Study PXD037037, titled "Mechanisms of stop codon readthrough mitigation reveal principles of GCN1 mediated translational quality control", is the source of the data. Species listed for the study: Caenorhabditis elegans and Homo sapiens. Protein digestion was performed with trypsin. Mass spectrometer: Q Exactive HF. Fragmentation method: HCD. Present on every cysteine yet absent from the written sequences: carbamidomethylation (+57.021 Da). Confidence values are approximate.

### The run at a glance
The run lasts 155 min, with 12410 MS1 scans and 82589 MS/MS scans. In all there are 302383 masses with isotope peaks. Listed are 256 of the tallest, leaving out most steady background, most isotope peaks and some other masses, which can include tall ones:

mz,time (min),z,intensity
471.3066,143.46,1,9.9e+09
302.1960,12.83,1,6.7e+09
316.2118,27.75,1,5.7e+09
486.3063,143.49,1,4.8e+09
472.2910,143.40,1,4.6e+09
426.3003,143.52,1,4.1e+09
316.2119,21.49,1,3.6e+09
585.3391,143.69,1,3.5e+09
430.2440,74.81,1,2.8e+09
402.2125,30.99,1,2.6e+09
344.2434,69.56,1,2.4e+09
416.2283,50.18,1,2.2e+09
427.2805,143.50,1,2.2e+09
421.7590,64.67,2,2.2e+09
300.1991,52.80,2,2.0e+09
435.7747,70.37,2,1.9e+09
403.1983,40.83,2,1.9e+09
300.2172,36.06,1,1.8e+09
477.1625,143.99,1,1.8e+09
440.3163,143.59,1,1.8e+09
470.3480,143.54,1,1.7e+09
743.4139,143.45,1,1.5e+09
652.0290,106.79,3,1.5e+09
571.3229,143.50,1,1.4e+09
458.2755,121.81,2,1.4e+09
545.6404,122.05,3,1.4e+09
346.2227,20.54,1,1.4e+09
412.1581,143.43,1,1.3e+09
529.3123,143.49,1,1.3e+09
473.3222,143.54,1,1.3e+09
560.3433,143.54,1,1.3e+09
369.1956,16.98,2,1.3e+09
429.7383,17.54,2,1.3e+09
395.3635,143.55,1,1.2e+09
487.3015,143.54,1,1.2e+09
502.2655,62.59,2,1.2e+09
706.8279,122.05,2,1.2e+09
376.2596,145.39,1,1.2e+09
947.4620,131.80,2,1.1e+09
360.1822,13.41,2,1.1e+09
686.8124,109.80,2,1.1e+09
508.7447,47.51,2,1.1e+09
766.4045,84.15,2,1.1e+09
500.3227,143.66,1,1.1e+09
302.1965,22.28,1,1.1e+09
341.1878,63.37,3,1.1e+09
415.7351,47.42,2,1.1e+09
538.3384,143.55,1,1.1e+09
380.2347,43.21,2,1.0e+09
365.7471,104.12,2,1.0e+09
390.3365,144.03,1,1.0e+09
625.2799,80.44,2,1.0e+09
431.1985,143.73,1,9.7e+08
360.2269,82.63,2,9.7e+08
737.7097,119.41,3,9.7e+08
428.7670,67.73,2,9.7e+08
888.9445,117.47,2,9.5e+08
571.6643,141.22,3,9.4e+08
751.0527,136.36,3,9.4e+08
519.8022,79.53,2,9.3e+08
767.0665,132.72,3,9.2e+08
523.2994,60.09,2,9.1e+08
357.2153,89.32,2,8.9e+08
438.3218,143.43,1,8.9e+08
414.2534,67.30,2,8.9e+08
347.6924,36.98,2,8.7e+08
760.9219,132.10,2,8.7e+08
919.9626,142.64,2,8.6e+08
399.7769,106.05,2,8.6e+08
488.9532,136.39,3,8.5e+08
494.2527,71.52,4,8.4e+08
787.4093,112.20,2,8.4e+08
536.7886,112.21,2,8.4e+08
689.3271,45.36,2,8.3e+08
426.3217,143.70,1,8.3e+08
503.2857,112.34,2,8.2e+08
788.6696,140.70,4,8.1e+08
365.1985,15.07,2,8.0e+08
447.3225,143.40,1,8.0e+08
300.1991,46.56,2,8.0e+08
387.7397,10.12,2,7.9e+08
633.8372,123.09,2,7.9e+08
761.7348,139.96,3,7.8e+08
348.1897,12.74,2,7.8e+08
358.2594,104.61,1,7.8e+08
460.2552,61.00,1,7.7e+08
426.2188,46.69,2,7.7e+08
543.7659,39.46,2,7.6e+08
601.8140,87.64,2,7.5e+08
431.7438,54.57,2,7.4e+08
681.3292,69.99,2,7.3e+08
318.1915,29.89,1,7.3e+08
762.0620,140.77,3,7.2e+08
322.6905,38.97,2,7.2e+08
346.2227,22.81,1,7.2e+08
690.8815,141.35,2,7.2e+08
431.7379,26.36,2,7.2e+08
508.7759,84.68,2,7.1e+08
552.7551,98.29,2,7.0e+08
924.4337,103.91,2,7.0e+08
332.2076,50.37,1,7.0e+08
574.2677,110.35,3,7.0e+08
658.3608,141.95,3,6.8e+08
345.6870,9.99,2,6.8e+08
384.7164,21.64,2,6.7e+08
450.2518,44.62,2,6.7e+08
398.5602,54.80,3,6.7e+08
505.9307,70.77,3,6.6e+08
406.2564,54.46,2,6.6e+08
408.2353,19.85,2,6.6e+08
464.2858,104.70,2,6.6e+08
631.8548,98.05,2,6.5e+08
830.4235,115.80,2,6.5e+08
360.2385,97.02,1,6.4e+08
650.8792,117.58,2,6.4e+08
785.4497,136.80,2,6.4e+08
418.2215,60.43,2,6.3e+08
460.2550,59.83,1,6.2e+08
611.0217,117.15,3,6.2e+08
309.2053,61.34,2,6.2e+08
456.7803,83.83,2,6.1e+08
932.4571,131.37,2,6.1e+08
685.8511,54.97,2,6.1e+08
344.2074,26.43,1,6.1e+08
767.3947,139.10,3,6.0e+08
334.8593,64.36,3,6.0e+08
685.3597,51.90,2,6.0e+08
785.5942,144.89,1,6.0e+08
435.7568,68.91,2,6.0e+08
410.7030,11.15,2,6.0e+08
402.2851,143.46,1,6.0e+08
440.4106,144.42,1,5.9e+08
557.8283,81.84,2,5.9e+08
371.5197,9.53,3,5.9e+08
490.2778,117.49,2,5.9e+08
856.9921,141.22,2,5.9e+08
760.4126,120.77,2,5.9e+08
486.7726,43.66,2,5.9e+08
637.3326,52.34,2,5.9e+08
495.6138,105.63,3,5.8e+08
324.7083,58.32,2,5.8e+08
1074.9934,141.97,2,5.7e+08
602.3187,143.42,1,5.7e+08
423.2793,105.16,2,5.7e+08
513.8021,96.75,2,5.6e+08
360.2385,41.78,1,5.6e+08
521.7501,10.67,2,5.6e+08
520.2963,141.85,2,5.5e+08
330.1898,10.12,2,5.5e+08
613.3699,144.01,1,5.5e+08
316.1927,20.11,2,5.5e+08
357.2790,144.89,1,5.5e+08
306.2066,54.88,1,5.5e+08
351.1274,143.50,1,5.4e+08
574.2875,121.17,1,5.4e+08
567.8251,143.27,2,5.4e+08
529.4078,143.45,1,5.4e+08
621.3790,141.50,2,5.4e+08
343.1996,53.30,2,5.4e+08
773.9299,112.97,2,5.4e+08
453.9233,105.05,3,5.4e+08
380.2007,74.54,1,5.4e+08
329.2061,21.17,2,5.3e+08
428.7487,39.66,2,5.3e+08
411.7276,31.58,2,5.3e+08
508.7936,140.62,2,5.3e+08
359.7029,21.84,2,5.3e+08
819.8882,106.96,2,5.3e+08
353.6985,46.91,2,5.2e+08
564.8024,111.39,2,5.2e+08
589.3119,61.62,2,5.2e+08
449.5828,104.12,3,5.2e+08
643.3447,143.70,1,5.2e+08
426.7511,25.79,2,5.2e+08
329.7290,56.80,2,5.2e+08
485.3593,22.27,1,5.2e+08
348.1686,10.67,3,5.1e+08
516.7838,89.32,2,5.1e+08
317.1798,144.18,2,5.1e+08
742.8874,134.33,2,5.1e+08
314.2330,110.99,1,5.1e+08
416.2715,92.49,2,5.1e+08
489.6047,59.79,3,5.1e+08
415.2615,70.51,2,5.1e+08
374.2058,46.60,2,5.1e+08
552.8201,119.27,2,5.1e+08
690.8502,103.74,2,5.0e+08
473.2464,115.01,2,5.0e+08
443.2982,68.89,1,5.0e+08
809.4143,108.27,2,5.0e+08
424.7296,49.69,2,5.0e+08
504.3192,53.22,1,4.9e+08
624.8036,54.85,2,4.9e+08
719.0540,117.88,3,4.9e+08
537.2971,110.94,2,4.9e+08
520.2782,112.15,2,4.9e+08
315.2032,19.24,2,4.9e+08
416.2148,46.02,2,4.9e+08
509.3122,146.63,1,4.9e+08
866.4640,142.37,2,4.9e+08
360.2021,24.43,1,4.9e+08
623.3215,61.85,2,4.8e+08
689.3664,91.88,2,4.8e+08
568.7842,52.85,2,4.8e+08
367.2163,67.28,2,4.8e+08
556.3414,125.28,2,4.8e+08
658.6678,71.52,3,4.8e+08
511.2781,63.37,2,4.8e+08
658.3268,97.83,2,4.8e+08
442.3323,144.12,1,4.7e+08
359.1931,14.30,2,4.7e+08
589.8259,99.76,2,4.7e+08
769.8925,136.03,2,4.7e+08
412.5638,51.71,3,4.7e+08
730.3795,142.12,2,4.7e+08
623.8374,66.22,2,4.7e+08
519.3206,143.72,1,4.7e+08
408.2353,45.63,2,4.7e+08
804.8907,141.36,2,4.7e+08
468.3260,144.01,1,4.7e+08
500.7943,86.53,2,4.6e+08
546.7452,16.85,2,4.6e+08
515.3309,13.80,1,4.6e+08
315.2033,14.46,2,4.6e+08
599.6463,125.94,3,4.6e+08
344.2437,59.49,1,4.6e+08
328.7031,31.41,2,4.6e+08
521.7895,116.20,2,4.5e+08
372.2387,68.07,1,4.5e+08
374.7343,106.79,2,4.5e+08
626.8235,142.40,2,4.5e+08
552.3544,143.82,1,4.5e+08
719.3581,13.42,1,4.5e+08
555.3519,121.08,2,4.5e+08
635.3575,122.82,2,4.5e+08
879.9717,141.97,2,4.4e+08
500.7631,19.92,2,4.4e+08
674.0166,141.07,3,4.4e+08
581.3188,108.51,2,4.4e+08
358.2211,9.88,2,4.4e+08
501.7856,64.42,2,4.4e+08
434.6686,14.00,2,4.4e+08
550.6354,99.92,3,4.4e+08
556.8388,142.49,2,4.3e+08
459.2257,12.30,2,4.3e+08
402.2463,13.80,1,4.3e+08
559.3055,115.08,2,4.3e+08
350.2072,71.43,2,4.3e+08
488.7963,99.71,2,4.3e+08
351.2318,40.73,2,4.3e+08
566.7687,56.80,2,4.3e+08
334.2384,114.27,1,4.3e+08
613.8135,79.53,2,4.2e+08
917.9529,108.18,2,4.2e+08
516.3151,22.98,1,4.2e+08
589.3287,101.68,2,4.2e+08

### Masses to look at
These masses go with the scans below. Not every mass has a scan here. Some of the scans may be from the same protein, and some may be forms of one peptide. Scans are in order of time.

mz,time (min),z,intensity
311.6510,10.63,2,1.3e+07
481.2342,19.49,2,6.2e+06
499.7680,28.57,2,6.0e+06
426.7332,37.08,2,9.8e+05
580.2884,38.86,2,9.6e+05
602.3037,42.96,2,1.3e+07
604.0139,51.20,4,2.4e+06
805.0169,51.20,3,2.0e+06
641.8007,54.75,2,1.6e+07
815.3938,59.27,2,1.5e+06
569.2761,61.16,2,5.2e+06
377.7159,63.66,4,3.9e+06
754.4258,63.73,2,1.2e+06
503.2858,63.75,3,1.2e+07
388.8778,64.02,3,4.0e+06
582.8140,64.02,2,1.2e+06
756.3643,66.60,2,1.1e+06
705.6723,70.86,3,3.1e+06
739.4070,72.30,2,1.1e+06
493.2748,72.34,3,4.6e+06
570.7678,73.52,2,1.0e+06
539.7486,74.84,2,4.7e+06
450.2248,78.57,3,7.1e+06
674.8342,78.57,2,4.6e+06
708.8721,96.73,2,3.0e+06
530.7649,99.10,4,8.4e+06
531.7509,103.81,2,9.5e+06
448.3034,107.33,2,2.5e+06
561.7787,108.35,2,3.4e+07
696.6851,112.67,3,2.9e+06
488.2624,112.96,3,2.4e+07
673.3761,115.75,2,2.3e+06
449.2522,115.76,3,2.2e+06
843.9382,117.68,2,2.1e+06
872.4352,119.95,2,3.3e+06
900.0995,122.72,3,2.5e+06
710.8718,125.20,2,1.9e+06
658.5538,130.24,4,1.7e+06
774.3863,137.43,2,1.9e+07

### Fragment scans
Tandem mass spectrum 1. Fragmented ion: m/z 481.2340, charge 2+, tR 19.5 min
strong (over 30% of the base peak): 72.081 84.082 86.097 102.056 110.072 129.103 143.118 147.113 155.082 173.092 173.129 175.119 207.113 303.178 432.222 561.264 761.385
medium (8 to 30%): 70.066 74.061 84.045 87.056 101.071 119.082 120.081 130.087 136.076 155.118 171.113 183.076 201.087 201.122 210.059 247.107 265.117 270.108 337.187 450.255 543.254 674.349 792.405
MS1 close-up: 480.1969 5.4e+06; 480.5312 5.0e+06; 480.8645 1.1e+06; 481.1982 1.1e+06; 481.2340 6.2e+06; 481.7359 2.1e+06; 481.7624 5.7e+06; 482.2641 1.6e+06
Ions assigned: y(4) (561.264) | Imm-L/I (86.097) | a(2) (173.092) | internal-SI-CO (173.129) | y(2) (303.178) | y(3) (432.222) | y(6) (761.385) | y(1) (175.119) | a(1) (102.056) | b(2)-H2O (183.076) | b(2) (201.087) | Imm-E-H2O (84.045) | y(5) (674.349) | y(4)-H2O (543.254) | internal-SI (201.122) | b(3)-H2O (270.108) | Imm-Q (101.071)
Assignment: EASIEEQR - 99%

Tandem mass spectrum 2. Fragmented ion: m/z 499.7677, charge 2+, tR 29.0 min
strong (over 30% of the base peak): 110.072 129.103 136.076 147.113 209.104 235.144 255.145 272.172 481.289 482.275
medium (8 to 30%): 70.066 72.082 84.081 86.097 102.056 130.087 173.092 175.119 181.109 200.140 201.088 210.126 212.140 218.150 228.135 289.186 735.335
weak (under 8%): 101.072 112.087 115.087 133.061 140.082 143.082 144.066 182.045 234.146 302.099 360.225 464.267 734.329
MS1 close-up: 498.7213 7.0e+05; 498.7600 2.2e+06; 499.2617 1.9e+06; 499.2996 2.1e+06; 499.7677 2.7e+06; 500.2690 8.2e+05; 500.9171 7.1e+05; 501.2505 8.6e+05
Ions assigned: none
Assignment: no peptide assigned

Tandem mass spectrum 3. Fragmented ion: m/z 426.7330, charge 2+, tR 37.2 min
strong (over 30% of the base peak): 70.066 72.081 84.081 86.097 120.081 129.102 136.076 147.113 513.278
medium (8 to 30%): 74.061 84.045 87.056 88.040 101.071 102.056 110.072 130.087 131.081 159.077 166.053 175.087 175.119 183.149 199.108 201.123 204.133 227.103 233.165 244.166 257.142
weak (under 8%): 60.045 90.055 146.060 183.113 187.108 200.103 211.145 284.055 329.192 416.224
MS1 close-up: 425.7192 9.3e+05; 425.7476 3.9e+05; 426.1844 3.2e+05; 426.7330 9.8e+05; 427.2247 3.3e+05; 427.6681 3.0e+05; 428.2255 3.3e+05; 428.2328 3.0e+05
Ions assigned: Imm-L/I (86.097) | y(5) (513.278) | Imm-P (70.066) | y(1) (175.119) | Imm-E (102.056) | Imm-E-H2O (84.045) | y(5)++ (257.142) | a(2) (183.149) | Imm-S (60.045) | y(4)-NH3++ (200.103) | b(2) (211.145) | y(4) (416.224)
Assignment: LPEPGSPR - 95%

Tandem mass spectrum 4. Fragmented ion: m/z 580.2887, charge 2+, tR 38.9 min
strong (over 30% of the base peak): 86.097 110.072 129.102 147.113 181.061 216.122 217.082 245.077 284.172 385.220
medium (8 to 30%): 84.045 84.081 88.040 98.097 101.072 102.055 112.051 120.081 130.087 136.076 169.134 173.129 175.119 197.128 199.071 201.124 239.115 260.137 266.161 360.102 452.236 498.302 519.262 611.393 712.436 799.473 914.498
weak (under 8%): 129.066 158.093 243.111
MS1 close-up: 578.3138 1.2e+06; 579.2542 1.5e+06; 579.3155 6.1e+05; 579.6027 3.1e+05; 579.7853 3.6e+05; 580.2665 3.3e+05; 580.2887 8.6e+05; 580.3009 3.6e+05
Ions assigned: a(2) (217.082) | b(2) (245.077) | Imm-H (110.072) | Imm-L/I (86.097) | y(1) (147.113) | y(2) (284.172) | y(1)-H2O (129.102) | y(3) (385.220) | Imm-E (102.055) | Imm-K-NH3 (84.081) | y(4) (498.302) | b(3) (360.102) | y(8) (914.498) | y(1)-NH3 (130.087) | a(1) (88.040) | internal-TH (239.115) | y(2)-H2O (266.161) | Imm-E-H2O (84.045) | y(5) (611.393) | y(7) (799.473) | y(6) (712.436)
Assignment: DEDSTILTHK at M+1 - 99%

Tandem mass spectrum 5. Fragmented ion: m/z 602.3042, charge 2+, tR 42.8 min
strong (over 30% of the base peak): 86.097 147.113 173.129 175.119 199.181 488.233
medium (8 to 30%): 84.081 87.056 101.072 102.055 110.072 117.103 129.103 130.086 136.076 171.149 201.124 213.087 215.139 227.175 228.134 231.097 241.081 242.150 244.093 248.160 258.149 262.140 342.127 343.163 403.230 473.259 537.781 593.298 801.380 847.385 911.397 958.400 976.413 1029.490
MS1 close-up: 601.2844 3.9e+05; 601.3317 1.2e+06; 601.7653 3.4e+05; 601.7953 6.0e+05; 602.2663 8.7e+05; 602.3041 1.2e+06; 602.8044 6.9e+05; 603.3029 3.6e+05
Ions assigned: Imm-L/I (86.097) | a(2) (173.129) | y(1) (175.119) | b(2) (201.124) | prec-H2O++ (593.298) | y(3) (403.230) | b(10) (1029.490) | Imm-E (102.055) | b(8) (801.380) | Imm-Q (101.072)
Assignment: SLDSQAQAVER - 80% / anything else - 20%

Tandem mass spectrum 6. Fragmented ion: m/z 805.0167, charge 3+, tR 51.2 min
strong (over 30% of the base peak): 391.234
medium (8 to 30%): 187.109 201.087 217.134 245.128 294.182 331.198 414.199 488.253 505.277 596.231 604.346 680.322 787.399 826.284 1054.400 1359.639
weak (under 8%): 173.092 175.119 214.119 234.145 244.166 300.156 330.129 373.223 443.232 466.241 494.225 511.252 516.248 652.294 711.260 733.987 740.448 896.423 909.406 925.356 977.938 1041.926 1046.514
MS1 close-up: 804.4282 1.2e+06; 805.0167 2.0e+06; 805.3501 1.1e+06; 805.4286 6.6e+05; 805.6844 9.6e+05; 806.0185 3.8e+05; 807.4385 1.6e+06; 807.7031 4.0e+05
Ions assigned: y(12)++ (680.322) | b(9) (1054.400) | y(3) (331.198) | y(12) (1359.639) | a(2) (187.109) | b(5) (596.231) | b(7) (826.284) | b(8) (925.356) | y(17)++ (977.938) | b(18)++ (1041.926) | b(3) (330.129) | y(16)++ (909.406) | y(9) (1046.514) | b(6) (711.260) | y(2) (234.145) | y(8)++ (466.241)
Assignment: DVDEHDDVEPSEDVERSEPSK - 99%

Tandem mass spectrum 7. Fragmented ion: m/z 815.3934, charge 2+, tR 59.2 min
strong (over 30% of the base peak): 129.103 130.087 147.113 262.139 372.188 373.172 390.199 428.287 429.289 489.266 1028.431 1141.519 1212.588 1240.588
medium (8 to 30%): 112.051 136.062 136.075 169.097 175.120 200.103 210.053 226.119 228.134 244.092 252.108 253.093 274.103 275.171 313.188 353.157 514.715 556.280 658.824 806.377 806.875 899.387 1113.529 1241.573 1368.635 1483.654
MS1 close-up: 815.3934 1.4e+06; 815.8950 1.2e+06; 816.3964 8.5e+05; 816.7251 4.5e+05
Ions assigned: b(8) (1028.431) | y(2) (262.139) | y(1) (147.113) | y(3)-NH3 (373.172) | b(9) (1141.519) | b(10) (1240.588) | a(10) (1212.588) | y(1)-H2O (129.103) | y(3) (390.199) | y(1)-NH3 (130.087) | y(4) (489.266) | y(3)-H2O (372.188) | Imm-Y (136.075) | b(12) (1483.654) | b(11) (1368.635) | b(7) (899.387) | prec-NH3++ (806.875) | internal-QD (244.092) | prec-H2O++ (806.377) | internal-VQ (228.134) | b(8)++ (514.715)
Assignment: GYYRTEEEIVQDK - 99%

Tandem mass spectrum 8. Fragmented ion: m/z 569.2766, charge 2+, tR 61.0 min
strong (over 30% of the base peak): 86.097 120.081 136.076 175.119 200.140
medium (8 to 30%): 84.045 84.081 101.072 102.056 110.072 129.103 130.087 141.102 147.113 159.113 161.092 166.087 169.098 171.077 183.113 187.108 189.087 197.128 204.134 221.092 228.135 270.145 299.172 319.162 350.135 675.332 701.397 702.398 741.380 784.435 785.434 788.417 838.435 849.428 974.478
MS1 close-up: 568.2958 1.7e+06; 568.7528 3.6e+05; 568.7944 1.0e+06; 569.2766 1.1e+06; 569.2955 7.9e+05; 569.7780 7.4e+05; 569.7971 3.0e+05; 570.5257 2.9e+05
Ions assigned: Imm-Y (136.076) | Imm-L/I (86.097) | y(1) (147.113) | y(1)-H2O (129.103) | b(2) (221.092) | Imm-E (102.056) | Imm-K-NH3 (84.081) | y(1)-NH3 (130.087) | y(2) (204.134) | b(3) (350.135) | Imm-E-H2O (84.045) | y(6) (675.332) | y(9) (974.478) | y(3) (319.162) | y(2)-NH3 (187.108) | y(7) (788.417)
Assignment: YGEIENLDGK - 99%

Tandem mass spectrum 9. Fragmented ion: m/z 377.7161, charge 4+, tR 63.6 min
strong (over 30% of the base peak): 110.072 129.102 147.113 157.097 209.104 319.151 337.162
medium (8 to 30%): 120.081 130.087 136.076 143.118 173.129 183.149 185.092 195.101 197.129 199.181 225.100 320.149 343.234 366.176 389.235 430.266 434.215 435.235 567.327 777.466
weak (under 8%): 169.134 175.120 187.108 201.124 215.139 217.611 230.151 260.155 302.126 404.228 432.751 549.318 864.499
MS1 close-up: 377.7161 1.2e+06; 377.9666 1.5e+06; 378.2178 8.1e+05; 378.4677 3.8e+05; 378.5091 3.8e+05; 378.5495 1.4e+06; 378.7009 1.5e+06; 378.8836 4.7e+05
Ions assigned: b(3) (337.162) | b(3)-H2O (319.151) | Imm-H (110.072) | internal-PS-CO (157.097) | y(1) (147.113) | y(1)-H2O (129.102) | b(2) (209.104) | y(1)-NH3 (130.087) | internal-PS (185.092) | y(7)++ (389.235) | y(7) (777.466) | y(3) (343.234) | y(4) (430.266) | y(5) (567.327) | b(4) (434.215) | internal-SPLH (435.235) | internal-PV (197.129) | internal-HS (225.100) | b(4)++ (217.611) | y(8)++ (432.751) | internal-PV-CO (169.134) | y(8) (864.499) | y(5)-H2O (549.318)
Assignment: HAQPLPSPLHSPVK - 99%

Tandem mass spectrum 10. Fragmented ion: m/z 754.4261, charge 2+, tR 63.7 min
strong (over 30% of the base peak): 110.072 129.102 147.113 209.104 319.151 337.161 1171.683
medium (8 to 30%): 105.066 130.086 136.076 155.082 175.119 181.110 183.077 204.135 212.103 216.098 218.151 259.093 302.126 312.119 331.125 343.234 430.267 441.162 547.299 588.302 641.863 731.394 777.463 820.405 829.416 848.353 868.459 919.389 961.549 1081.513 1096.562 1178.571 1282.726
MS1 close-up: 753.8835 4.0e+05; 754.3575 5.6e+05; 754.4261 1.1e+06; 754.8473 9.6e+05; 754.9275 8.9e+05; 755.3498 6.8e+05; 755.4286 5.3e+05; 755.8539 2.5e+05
Same neutral mass as scan 9, in a different charge state and at about the same time. Shared peaks include that scan's b(2), b(3), y(1), y(3), y(4) and y(7).
Ions assigned: b(3)-H2O (319.151) | b(2) (209.104) | Imm-H (110.072) | y(1) (147.113) | y(11) (1171.683) | y(1)-H2O (129.102) | b(3) (337.161) | y(9) (961.549) | y(1)-NH3 (130.086) | y(3) (343.234) | a(2) (181.110) | y(12)-NH3 (1282.726) | y(4) (430.267) | y(7) (777.463) | y(12)-NH3++ (641.863) | b(5) (547.299)
Assignment: HAQPLPSPLHSPVK - 99%
Apparently also in the isolation window: SQDPNFDEQTSLK (2+, m/z 754.85): b(2) (216.098) | b(3) (331.125) | y(7) (820.405) | y(9) (1081.513) | y(10) (1178.571)

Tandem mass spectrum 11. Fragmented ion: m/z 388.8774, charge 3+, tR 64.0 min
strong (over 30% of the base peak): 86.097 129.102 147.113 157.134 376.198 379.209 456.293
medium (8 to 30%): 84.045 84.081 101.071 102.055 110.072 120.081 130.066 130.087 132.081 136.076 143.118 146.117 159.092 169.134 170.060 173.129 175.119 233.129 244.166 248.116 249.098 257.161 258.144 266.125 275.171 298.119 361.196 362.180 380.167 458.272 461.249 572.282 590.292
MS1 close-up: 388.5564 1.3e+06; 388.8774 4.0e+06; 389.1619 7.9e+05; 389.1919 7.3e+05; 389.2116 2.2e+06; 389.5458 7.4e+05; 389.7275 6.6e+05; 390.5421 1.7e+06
Ions assigned: Imm-L/I (86.097) | b(3) (379.209) | y(1) (147.113) | y(1)-H2O (129.102) | Imm-H (110.072) | Imm-E (102.055) | y(2)-NH3 (258.144) | b(2)-NH3 (249.098) | Imm-K-NH3 (84.081) | Imm-W (159.092) | b(2) (266.125) | y(1)-NH3 (130.087) | Imm-E-H2O (84.045) | b(3)-H2O (361.196) | b(3)-NH3 (362.180) | a(1) (101.071) | y(2)-H2O (257.161) | y(4) (590.292) | y(4)-H2O (572.282) | y(2) (275.171) | y(3) (461.249) | b(2)-H2O (248.116)
Assignment: QHLPVEWQK - 99%

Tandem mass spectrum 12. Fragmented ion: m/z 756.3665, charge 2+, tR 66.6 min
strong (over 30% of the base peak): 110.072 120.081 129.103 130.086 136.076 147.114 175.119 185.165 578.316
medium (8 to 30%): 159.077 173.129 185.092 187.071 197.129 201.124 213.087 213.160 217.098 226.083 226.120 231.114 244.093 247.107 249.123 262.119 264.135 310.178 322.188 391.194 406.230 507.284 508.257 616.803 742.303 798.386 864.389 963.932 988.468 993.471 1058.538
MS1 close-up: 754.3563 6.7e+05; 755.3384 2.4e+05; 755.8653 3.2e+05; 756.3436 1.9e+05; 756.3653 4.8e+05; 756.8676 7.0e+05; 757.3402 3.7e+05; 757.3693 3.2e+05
Ions assigned: Imm-F (120.081) | y(1) (147.114) | y(1)-H2O (129.103) | y(6) (578.316) | y(1)-NH3 (130.086) | b(2) (262.119) | y(5) (507.284) | y(12)-H2O++ (616.803) | y(4) (406.230)
Assignment: FNQEGNMIATASTK - 90%

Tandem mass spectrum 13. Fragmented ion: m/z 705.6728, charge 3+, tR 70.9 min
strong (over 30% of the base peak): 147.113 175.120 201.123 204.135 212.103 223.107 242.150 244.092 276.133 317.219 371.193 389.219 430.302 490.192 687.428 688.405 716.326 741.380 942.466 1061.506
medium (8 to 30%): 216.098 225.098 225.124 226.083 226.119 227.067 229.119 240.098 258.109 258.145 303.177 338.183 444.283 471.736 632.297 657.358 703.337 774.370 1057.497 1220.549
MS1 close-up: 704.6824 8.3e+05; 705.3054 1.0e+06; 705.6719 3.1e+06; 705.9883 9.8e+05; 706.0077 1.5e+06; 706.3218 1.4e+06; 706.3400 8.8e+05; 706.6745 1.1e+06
Ions assigned: y(10) (942.466) | b(3) (371.193) | y(1) (147.113) | b(2) (242.150) | internal-DPNY (490.192) | y(14)++ (716.326) | y(11) (1057.497) | y(6) (632.297) | b(2)-NH3 (225.124) | y(10)++ (471.736) | y(7) (703.337) | y(8) (774.370) | y(12) (1220.549)
Assignment: IQEVVDPNYDPAAAHSSSSK - 99%

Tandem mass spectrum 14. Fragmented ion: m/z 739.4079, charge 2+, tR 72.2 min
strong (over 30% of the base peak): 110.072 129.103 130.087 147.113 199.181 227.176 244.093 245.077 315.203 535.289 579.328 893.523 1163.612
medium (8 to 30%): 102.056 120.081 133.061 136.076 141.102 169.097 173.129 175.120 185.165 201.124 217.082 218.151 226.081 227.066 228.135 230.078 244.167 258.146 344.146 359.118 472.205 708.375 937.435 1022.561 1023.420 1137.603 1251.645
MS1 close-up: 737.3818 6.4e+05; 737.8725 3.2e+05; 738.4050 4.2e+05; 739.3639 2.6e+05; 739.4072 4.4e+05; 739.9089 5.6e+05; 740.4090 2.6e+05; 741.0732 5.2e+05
Ions assigned: y(3) (315.203) | y(1) (147.113) | a(2) (199.181) | y(8) (893.523) | y(1)-H2O (129.103) | b(10) (1163.612) | y(1)-NH3 (130.087) | b(2) (227.176) | internal-PPRLD (579.328) | internal-DE (245.077) | y(11) (1251.645) | y(2) (218.151) | internal-DE-H2O (227.066) | internal-PA (169.097) | y(9) (1022.561) | internal-ND (230.078) | Imm-E (102.056) | y(2)-NH3 (201.124) | internal-LN (228.135) | internal-NDE (359.118) | internal-DE-CO (217.082) | internal-PA-CO (141.102) | internal-LNDE (472.205) | y(10) (1137.603)
Assignment: ILNDEPPRLDPAK - 99%

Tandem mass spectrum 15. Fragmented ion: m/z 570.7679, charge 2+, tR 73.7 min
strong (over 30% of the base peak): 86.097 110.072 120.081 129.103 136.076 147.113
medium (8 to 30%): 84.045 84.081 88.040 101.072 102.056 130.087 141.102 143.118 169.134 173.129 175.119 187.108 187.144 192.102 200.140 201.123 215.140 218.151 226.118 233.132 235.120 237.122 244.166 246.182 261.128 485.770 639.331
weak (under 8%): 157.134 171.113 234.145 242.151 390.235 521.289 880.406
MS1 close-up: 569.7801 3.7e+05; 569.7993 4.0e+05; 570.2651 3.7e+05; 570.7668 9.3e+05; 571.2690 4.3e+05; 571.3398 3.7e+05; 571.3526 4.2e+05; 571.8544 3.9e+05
Ions assigned: Imm-L/I (86.097) | y(1) (147.113) | y(1)-H2O (129.103) | Imm-F (120.081) | a(2) (233.132) | Imm-K-NH3 (84.081) | y(1)-NH3 (130.087) | Imm-E-H2O (84.045) | Imm-E (102.056) | y(2) (246.182) | b(2) (261.128) | Imm-D (88.040) | y(8) (880.406)
Assignment: M[Oxidation]LADEGFDVK - 55% / anything else - 45%

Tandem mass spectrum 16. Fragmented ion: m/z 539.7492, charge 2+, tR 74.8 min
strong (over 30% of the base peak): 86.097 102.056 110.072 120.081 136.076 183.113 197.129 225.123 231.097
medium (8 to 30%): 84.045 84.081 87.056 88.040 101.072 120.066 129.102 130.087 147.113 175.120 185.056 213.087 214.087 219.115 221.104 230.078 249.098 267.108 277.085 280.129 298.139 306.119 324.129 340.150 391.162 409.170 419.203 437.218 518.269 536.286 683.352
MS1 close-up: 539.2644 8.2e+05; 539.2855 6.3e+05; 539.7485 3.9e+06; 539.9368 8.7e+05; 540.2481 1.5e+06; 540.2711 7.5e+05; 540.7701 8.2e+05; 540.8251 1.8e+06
Ions assigned: Imm-L/I (86.097) | Imm-H (110.072) | Imm-F (120.081) | a(1) (102.056) | y(2)-H2O (231.097) | Imm-E-H2O (84.045) | y(1) (120.066) | b(6) (683.352) | b(2)-H2O (249.098) | b(5) (536.286) | b(2) (267.108) | b(3) (324.129) | b(4) (437.218) | b(3)-H2O (306.119) | b(4)-H2O (419.203) | b(4)++ (219.115) | internal-M[Oxidation]E (277.085) | b(5)-H2O (518.269)
Assignment: EHGLVFM[Oxidation]ET - 99%

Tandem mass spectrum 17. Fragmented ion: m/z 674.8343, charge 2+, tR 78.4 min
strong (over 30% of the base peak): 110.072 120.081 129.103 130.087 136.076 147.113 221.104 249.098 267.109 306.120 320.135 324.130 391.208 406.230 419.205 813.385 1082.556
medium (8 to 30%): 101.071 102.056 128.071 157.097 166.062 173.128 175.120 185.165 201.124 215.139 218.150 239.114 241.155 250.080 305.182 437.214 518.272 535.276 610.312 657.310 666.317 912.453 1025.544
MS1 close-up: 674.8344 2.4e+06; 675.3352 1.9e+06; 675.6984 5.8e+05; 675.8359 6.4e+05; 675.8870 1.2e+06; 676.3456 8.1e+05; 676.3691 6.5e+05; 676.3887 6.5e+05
Relative to scan 16, the neutral mass is about 270.17 Da heavier. Recurring here: scan 16's b(2), b(3) and b(4).
Ions assigned: b(2) (267.109) | b(2)-H2O (249.098) | Imm-H (110.072) | y(1) (147.113) | y(1)-H2O (129.103) | y(10) (1082.556) | b(3) (324.130) | b(3)-H2O (306.120) | y(7) (813.385) | y(4) (406.230) | y(1)-NH3 (130.087) | Imm-F (120.081) | b(4)-H2O (419.205) | y(8) (912.453) | y(3) (305.182) | y(2)-NH3 (201.124) | y(2) (218.150) | y(11)++ (610.312) | y(6) (666.317) | a(1) (102.056) | y(5) (535.276) | b(5)-H2O (518.272) | a(2) (239.114) | b(4) (437.214) | y(9) (1025.544)
Assignment: EHGLVFMETSAK - 99%

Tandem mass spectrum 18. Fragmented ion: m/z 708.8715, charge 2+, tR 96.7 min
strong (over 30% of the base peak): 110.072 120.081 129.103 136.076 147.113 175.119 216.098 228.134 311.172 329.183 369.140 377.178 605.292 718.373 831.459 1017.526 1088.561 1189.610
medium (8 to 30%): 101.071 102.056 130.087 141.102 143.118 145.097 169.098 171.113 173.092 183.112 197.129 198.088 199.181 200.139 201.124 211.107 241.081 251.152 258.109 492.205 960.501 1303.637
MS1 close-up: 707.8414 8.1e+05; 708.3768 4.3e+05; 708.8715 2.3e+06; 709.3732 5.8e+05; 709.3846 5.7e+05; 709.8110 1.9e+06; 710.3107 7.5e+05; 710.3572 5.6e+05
Ions assigned: y(9) (1017.526) | y(1) (175.119) | b(2) (228.134) | y(3) (377.178) | y(6) (718.373) | y(5) (605.292) | y(11) (1189.610) | y(10) (1088.561) | y(7) (831.459) | b(3)-H2O (311.172) | internal-NT (216.098) | b(3) (329.183) | y(4) (492.205) | b(2)-NH3 (211.107) | y(8) (960.501) | a(2) (200.139) | internal-AGE (258.109) | Imm-E (102.056) | internal-NT-H2O (198.088) | internal-TA-CO (145.097) | internal-TA (173.092)
Assignment: INTAGELIIDSDR - 99%

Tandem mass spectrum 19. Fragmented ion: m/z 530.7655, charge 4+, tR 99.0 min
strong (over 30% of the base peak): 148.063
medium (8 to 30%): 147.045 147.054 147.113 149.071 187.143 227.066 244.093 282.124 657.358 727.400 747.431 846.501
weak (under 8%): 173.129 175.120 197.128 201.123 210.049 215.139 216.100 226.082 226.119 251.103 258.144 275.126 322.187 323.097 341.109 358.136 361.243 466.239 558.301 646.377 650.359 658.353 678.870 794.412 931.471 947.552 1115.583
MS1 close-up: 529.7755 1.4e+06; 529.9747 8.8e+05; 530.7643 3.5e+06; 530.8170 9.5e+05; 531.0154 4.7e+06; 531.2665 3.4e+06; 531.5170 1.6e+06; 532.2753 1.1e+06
Ions assigned: none
Assignment: no confident match

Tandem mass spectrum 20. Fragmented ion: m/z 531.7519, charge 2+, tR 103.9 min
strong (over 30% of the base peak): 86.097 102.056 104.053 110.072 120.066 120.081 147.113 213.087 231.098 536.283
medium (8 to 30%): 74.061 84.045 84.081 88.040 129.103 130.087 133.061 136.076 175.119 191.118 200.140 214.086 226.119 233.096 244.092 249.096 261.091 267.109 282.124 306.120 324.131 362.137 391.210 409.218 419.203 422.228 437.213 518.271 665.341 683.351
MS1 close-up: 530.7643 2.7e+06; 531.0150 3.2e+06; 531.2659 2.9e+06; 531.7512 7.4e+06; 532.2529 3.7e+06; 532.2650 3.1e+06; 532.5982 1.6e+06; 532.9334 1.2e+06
Against scan 16, this peptide measures about 15.99 Da lighter. Recurring here: scan 16's b(2), b(3), b(4), b(5), b(6) and y(1).
Ions assigned: Imm-L/I (86.097) | Imm-F (120.081) | y(1) (120.066) | a(1) (102.056) | y(2)-H2O (231.098) | Imm-M (104.053) | Imm-H (110.072) | b(5) (536.283) | b(6) (683.351) | b(3) (324.131) | Imm-E-H2O (84.045) | b(2) (267.109) | b(4) (437.213) | Imm-T (74.061) | internal-ME (261.091) | b(3)-H2O (306.120) | b(4)-H2O (419.203) | b(2)-H2O (249.096) | b(5)-H2O (518.271) | y(3)-H2O (362.137) | internal-ME-CO (233.096) | a(4) (409.218) | b(6)-H2O (665.341)
Assignment: EHGLVFMET - 99%

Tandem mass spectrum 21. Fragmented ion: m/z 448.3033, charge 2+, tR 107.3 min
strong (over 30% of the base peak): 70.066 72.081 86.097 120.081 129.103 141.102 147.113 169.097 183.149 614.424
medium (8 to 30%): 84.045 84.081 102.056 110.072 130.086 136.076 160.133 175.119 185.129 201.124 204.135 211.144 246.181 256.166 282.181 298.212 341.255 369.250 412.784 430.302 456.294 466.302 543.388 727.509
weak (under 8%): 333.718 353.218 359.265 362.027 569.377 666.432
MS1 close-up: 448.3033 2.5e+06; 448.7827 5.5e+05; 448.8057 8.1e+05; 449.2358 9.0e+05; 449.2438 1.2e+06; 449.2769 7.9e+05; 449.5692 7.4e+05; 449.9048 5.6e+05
Ions assigned: Imm-L/I (86.097) | Imm-P (70.066) | internal-PI-CO (183.149) | a(2) (141.102) | b(2) (169.097) | y(6) (614.424) | y(1) (147.113) | Imm-V (72.081) | y(1)-H2O (129.103) | y(8)++ (412.784) | internal-IALA (369.250) | y(7) (727.509) | internal-PI (211.144) | y(1)-NH3 (130.086) | y(2) (246.181) | Imm-K-NH3 (84.081) | internal-ALA (256.166) | b(3) (282.181) | y(5) (543.388) | internal-IA (185.129) | b(5) (466.302) | internal-IAL (298.212) | y(3)-H2O (341.255) | y(4) (430.302) | y(3) (359.265) | b(4) (353.218)
Assignment: APIALAIVK - 99%

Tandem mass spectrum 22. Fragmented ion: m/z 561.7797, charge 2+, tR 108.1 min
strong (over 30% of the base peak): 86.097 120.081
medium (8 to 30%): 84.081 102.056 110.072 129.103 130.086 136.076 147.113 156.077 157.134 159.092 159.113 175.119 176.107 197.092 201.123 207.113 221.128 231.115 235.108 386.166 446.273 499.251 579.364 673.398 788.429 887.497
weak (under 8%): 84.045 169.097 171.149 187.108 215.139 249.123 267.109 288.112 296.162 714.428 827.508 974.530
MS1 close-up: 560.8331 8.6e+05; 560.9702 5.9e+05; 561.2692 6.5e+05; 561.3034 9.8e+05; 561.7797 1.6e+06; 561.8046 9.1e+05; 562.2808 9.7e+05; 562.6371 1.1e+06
Ions assigned: Imm-F (120.081) | Imm-L/I (86.097) | y(1) (156.077) | b(2)-H2O (231.115) | a(2) (221.128) | Imm-H (110.072) | y(3) (386.166) | y(4) (499.251) | Imm-E (102.056) | b(2) (249.123) | Imm-E-H2O (84.045) | y(2)-H2O (267.109) | internal-LT (215.139)
Assignment: FTEFVLTEH - 98%

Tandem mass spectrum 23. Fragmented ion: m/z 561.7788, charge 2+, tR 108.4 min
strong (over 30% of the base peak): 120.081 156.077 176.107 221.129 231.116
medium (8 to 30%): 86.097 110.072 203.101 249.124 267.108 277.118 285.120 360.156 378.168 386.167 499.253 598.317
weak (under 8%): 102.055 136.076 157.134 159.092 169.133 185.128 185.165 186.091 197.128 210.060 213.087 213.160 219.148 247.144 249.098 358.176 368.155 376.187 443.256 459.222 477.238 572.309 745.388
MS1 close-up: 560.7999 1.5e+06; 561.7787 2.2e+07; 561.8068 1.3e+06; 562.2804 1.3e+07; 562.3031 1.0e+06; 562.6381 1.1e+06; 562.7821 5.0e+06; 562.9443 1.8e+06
The same precursor as scan 22 and at about the same time. Shared peaks include that scan's b(2), y(1), y(3) and y(4).
Ions assigned: Imm-F (120.081) | y(1) (156.077) | a(2) (221.129) | b(2)-H2O (231.116) | y(3) (386.167) | y(4) (499.253) | b(2) (249.124) | y(2) (285.120) | Imm-H (110.072) | Imm-L/I (86.097) | y(2)-H2O (267.108) | b(3) (378.168) | b(3)-H2O (360.156) | y(5) (598.317) | internal-EF (277.118) | internal-FV (247.144) | Imm-E (102.055) | y(6) (745.388) | internal-EFV (376.187) | internal-FV-CO (219.148) | y(3)-H2O (368.155) | internal-VL-CO (185.165) | internal-EFV-H2O (358.176) | internal-TEFV (477.238) | internal-VL (213.160)
Assignment: FTEFVLTEH - 99%

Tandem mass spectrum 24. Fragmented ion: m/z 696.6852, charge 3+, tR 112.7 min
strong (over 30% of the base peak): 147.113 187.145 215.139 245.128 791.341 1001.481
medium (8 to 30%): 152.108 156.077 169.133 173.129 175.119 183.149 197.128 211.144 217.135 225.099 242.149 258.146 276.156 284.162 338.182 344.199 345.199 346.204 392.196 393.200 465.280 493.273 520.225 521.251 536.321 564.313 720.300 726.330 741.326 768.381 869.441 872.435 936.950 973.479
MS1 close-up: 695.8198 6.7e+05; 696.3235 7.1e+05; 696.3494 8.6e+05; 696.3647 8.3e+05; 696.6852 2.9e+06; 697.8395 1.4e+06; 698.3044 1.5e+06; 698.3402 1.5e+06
Ions assigned: y(9) (1001.481) | a(2) (187.145) | b(2) (215.139) | y(7) (791.341) | y(1) (147.113) | y(2)-H2O (258.146) | internal-IP-CO (183.149) | y(2) (276.156) | b(2)-H2O (197.128) | b(9) (973.479) | y(6) (720.300) | internal-SH (225.099) | internal-IP (211.144) | b(3)-H2O (284.162) | internal-SHI (338.182) | y(4) (520.225) | y(17)++ (936.950)
Assignment: LTSSNFVSHIPIAAEEDEK at M+1 - 90%

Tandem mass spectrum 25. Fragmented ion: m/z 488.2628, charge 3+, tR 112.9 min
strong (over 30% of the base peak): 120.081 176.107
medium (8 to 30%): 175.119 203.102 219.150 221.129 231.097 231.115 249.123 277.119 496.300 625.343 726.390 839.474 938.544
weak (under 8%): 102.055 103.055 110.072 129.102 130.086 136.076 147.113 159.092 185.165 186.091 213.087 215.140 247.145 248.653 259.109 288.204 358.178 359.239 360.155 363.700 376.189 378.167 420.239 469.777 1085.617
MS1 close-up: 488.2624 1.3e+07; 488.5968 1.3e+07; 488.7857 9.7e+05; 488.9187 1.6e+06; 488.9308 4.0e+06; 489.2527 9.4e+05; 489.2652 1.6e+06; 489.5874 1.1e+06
Relative to scan 22, this peptide measures about 340.22 Da heavier. The peaks in common include that scan's b(2). Moved by the same mass: that scan's y(1) to 496.300 (y(4) here), y(3) to 726.390 (y(6) here), y(4) to 839.474 (y(7) here).
Ions assigned: Imm-F (120.081) | y(7) (839.474) | y(6) (726.390) | a(2) (221.129) | b(2) (249.123) | y(4) (496.300) | internal-FV-CO (219.150) | internal-EF (277.119) | internal-TE (231.097) | y(5) (625.343) | y(8) (938.544) | y(1) (175.119) | b(2)-H2O (231.115) | internal-TE-CO (203.102) | b(3) (378.167) | y(7)++ (420.239) | internal-FV (247.145) | y(3) (359.239) | y(6)++ (363.700) | Imm-H (110.072) | b(3)-H2O (360.155) | y(4)++ (248.653) | internal-EF-H2O (259.109) | Imm-E (102.055) | y(2) (288.204) | y(8)++ (469.777) | internal-EFV (376.189) | y(9) (1085.617) | internal-TE-H2O (213.087) | internal-EFV-H2O (358.178) | internal-LT (215.140)
Assignment: FTEFVLTEHALR - 99%

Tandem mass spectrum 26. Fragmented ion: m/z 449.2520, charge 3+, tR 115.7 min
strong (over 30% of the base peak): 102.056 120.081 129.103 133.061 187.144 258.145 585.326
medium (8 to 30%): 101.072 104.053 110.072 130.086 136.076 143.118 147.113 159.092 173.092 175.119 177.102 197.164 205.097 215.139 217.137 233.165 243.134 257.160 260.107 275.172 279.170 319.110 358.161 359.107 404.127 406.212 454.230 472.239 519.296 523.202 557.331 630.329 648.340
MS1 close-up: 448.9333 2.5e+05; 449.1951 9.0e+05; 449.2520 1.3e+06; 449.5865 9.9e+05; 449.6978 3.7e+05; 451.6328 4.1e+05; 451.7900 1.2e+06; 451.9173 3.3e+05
Ions assigned: y(1)-H2O (129.103) | b(5) (585.326) | y(2)-NH3 (258.145) | Imm-E (102.056) | y(1) (147.113) | y(3) (406.212) | b(4) (472.239) | a(5) (557.331) | y(4) (519.296) | y(2) (275.172) | Imm-M (104.053) | y(2)-H2O (257.160) | y(1)-NH3 (130.086) | Imm-Q (101.072) | y(5) (648.340) | y(5)-H2O (630.329) | internal-DEI (358.161) | b(4)-H2O (454.230)
Assignment: KVDEILELMQK - 99%

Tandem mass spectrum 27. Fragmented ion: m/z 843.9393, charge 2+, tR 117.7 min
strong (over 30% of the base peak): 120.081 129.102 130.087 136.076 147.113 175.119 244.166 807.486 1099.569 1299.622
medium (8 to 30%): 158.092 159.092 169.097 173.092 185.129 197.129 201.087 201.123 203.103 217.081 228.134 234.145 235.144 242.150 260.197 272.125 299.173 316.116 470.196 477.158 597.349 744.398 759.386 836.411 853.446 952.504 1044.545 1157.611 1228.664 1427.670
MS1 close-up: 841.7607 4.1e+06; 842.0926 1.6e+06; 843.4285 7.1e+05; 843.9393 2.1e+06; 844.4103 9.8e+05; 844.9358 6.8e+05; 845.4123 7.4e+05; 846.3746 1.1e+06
Ions assigned: Imm-F (120.081) | y(1) (147.113) | Imm-Y (136.076) | y(1)-H2O (129.102) | y(10) (1099.569) | y(1)-NH3 (130.087) | y(8) (853.446) | y(9) (952.504) | b(5)-H2O (470.196) | internal-VAA (242.150) | y(8)-NH3 (836.411) | y(2) (234.145)
Assignment: ASNNTVFVAAYNSISK at M+1 - 65% / anything else - 35%

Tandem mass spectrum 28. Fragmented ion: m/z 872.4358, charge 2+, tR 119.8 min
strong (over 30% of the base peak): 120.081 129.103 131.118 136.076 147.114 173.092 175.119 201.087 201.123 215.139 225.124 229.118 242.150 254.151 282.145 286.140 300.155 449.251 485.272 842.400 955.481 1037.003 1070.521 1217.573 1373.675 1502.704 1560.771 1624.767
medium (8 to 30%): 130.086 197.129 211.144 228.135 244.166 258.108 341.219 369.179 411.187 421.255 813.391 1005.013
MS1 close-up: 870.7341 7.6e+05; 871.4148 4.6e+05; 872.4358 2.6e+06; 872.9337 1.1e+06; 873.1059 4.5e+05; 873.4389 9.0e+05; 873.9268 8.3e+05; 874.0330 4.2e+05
Ions assigned: y(11) (1217.573) | b(2) (242.150) | Imm-F (120.081) | y(1)-H2O (129.103) | y(10) (1070.521) | y(1) (147.114) | y(14) (1502.704) | y(13) (1373.675) | y(9) (955.481) | b(2)-NH3 (225.124) | y(8) (842.400) | internal-EGV (286.140) | y(5) (485.272) | y(1)-NH3 (130.086) | b(4)-NH3 (411.187)
Assignment: IQEGVFDINNEAN[Ammonia-loss]GIK - 65% / anything else - 35%

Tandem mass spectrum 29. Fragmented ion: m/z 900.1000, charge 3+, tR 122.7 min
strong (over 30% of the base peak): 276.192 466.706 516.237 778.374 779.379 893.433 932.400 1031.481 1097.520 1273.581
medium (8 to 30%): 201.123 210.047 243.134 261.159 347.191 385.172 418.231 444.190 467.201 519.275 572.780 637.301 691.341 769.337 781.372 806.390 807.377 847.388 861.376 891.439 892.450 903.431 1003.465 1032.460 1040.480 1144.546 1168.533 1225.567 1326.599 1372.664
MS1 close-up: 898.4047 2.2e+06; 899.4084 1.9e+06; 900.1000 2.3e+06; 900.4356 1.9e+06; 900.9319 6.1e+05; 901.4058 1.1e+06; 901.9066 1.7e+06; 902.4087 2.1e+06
Ions assigned: b(9) (1031.481) | b(8) (932.400) | b(8)++ (466.706) | y(11) (1097.520) | b(9)++ (516.237) | y(9) (893.433) | b(11) (1273.581) | y(13) (1225.567) | y(8) (806.390) | b(7) (769.337) | b(10) (1144.546) | y(14) (1326.599) | internal-LE (243.134) | b(7)++ (385.172) | b(11)++ (637.301) | internal-VT (201.123) | y(5) (519.275) | y(10) (1040.480) | b(10)++ (572.780) | y(12) (1168.533) | y(3) (347.191) | b(17)++ (903.431) | b(12) (1372.664) | y(4) (418.231)
Assignment: HAFGNNQYVLEVTGAGFSGTETAAEK - 99%

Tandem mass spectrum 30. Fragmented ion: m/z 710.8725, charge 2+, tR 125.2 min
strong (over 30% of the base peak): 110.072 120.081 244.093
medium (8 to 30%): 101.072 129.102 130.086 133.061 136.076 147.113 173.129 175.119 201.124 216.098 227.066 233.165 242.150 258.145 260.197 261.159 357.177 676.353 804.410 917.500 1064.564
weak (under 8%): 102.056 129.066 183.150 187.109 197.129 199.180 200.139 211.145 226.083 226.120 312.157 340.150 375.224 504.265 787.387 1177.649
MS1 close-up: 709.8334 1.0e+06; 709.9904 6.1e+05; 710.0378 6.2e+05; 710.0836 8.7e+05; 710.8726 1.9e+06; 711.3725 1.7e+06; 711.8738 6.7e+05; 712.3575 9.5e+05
Ions assigned: b(2) (244.093) | Imm-F (120.081) | y(1)-H2O (129.102) | y(1) (147.113) | b(3) (357.177) | y(9) (1064.564) | b(2)-NH3 (227.066) | internal-QI (242.150) | y(1)-NH3 (130.086) | y(6) (676.353) | Imm-Q (101.072) | y(8) (917.500) | y(2) (260.197) | internal-IF-CO (233.165) | internal-IF (261.159) | y(7) (804.410) | a(2) (216.098) | y(7)-NH3 (787.387) | b(2)-H2O (226.083) | b(3)-NH3 (340.150) | y(3) (375.224) | Imm-E (102.056) | y(10) (1177.649) | y(4) (504.265)
Assignment: DQIFLQTAEDLK - 99%

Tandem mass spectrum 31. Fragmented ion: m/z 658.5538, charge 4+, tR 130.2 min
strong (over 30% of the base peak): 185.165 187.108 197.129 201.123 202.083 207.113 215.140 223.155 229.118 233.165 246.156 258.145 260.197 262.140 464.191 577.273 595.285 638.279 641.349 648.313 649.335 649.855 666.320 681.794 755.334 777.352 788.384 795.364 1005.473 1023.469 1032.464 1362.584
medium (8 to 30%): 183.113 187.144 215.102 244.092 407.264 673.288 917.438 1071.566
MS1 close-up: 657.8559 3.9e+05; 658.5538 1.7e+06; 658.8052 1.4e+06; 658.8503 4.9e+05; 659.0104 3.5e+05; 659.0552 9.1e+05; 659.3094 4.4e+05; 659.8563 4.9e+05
Ions assigned: b(7)-H2O (777.352) | b(9) (1023.469) | y(11)++ (681.794) | internal-DV-CO (187.108) | b(6)-H2O (648.313) | y(12)++ (755.334) | b(7) (795.364) | b(5)-H2O (577.273) | b(4)-H2O (464.191) | y(8) (1032.464) | internal-LD (229.118) | b(5) (595.285) | b(6) (666.320) | b(9)-H2O (1005.473) | internal-LD-CO (201.123) | internal-SN (202.083) | y(2) (260.197) | y(11) (1362.584) | y(10)++ (638.279) | y(3) (407.264) | internal-DV (215.102) | y(7) (917.438) | y(11)-NH3++ (673.288) | internal-NE (244.092)
Assignment: ESQHLAELDVFSNEDEEHDFLK - 99%

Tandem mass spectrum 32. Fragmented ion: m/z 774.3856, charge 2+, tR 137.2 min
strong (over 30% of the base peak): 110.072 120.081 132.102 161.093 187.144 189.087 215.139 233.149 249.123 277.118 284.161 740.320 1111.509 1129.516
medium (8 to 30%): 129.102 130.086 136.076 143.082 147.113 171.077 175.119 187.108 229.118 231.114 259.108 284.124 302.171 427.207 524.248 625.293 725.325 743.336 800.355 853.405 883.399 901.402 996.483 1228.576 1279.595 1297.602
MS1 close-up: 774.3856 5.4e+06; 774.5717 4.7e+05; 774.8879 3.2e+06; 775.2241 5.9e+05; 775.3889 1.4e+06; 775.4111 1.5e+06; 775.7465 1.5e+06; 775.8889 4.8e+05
Ions assigned: y(2) (233.149) | b(10) (1129.516) | internal-ST (189.087) | a(2) (249.123) | b(10)-H2O (1111.509) | Imm-F (120.081) | y(1) (132.102) | y(2)-H2O (215.139) | Imm-H (110.072) | b(2) (277.118) | internal-ST-CO (161.093) | internal-ST-H2O (171.077) | internal-VS (187.108) | b(8)-H2O (883.399) | b(12)-H2O (1297.602) | b(11) (1228.576) | b(9)-H2O (996.483) | internal-LD (229.118) | y(3)-H2O (302.171) | b(8) (901.402) | b(2)-H2O (259.108) | b(6) (743.336) | b(6)-H2O (725.325) | b(7) (800.355)
Assignment: EFLDTHGTLDVSTI - 99%

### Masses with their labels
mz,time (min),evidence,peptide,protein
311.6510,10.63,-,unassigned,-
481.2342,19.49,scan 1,EASIEEQR,xrn-2
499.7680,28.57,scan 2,unassigned,-
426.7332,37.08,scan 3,LPEPGSPR,jac-1
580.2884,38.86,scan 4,DEDSTILTHK at M+1,algn-1
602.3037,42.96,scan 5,SLDSQAQAVER (uncertain),"utp-20, if the peptide is right"
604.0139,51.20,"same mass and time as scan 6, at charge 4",DVDEHDDVEPSEDVERSEPSK,Uncharacterized protein (Q9BI97)
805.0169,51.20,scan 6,DVDEHDDVEPSEDVERSEPSK,Uncharacterized protein (Q9BI97)
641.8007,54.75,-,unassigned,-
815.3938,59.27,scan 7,GYYRTEEEIVQDK,lin-33
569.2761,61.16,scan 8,YGEIENLDGK,Uncharacterized protein (Q9BI97)
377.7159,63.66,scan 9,HAQPLPSPLHSPVK,lin-33
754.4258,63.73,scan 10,HAQPLPSPLHSPVK,lin-33
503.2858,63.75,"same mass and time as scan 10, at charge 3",HAQPLPSPLHSPVK,lin-33
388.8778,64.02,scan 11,QHLPVEWQK,xrn-2
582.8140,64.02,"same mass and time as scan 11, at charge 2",QHLPVEWQK,xrn-2
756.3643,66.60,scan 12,FNQEGNMIATASTK,atg-18
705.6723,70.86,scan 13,IQEVVDPNYDPAAAHSSSSK,jac-1
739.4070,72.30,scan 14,ILNDEPPRLDPAK,mek-1
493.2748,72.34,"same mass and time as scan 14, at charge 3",ILNDEPPRLDPAK,mek-1
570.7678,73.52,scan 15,M[Oxidation]LADEGFDVK (uncertain),"algn-1, if the peptide is right"
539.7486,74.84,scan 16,EHGLVFM[Oxidation]ET,unc-108
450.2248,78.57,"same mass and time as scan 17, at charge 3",EHGLVFMETSAK,unc-108
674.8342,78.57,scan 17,EHGLVFMETSAK,unc-108
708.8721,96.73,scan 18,INTAGELIIDSDR,mrpl-58
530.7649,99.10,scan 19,unassigned,-
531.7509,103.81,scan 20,EHGLVFMET,unc-108
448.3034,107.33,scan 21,APIALAIVK,utp-20
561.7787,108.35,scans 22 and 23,FTEFVLTEH,lin-33
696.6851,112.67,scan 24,LTSSNFVSHIPIAAEEDEK at M+1,utp-20
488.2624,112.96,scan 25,FTEFVLTEHALR,lin-33
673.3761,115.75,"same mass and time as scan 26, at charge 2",KVDEILELMQK,dnc-2
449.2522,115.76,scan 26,KVDEILELMQK,dnc-2
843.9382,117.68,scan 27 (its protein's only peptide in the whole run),ASNNTVFVAAYNSISK at M+1 (uncertain),"sec-12, if the peptide is right (rests on one peptide)"
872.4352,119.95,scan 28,IQEGVFDINNEAN[Ammonia-loss]GIK (uncertain),"unc-108, if the peptide is right"
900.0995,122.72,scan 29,HAFGNNQYVLEVTGAGFSGTETAAEK,dnc-2
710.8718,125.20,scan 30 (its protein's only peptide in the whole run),DQIFLQTAEDLK,PB1 domain-containing protein (Q9UAY0) (rests on one peptide)
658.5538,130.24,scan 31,ESQHLAELDVFSNEDEEHDFLK,utp-20
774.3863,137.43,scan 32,EFLDTHGTLDVSTI,lin-33

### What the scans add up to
- Scans 1 and 11: 2 peptides of 5'-3' exoribonuclease 2 homolog (xrn-2, Q9U299). These scans cover residues 129-136 and 634-642 of its 975 residues.
- Scans 3 and 13: 2 peptides of Juxtamembrane domain-associated catenin (jac-1, Q9U308). These scans cover residues 911-930 and 1065-1072 of its 1254 residues.
- Scans 6 and 8: 2 peptides of Uncharacterized protein (CELE_F17C11.11, Q9BI97). These scans cover residues 228-258 of its 282 residues.
- Scans 7, 9, 10, 22, 23, 25 and 32: 5 peptides of Ras-associating domain-containing protein (lin-33, Q9TYQ5). These scans cover residues 4-16, 52-65, 151-162 and 230-243 of its 243 residues.
- Scans 16, 17 and 20: 2 peptides of Ras-related protein Rab-2 (unc-108, A0A2C9C2Y0). These scans cover residues 149-160 of its 223 residues. Scan 28 may belong here too.
- Scans 21, 24 and 31: 3 peptides of DRIM domain-containing protein (utp-20, Q19545). These scans cover residues 848-866, 1546-1567 and 1756-1764 of its 2637 residues. Scan 5 may belong here too.
- Scans 26 and 29: 2 peptides of Probable dynactin subunit 2 (dnc-2, Q09248). These scans cover residues 70-95 and 239-249 of its 331 residues.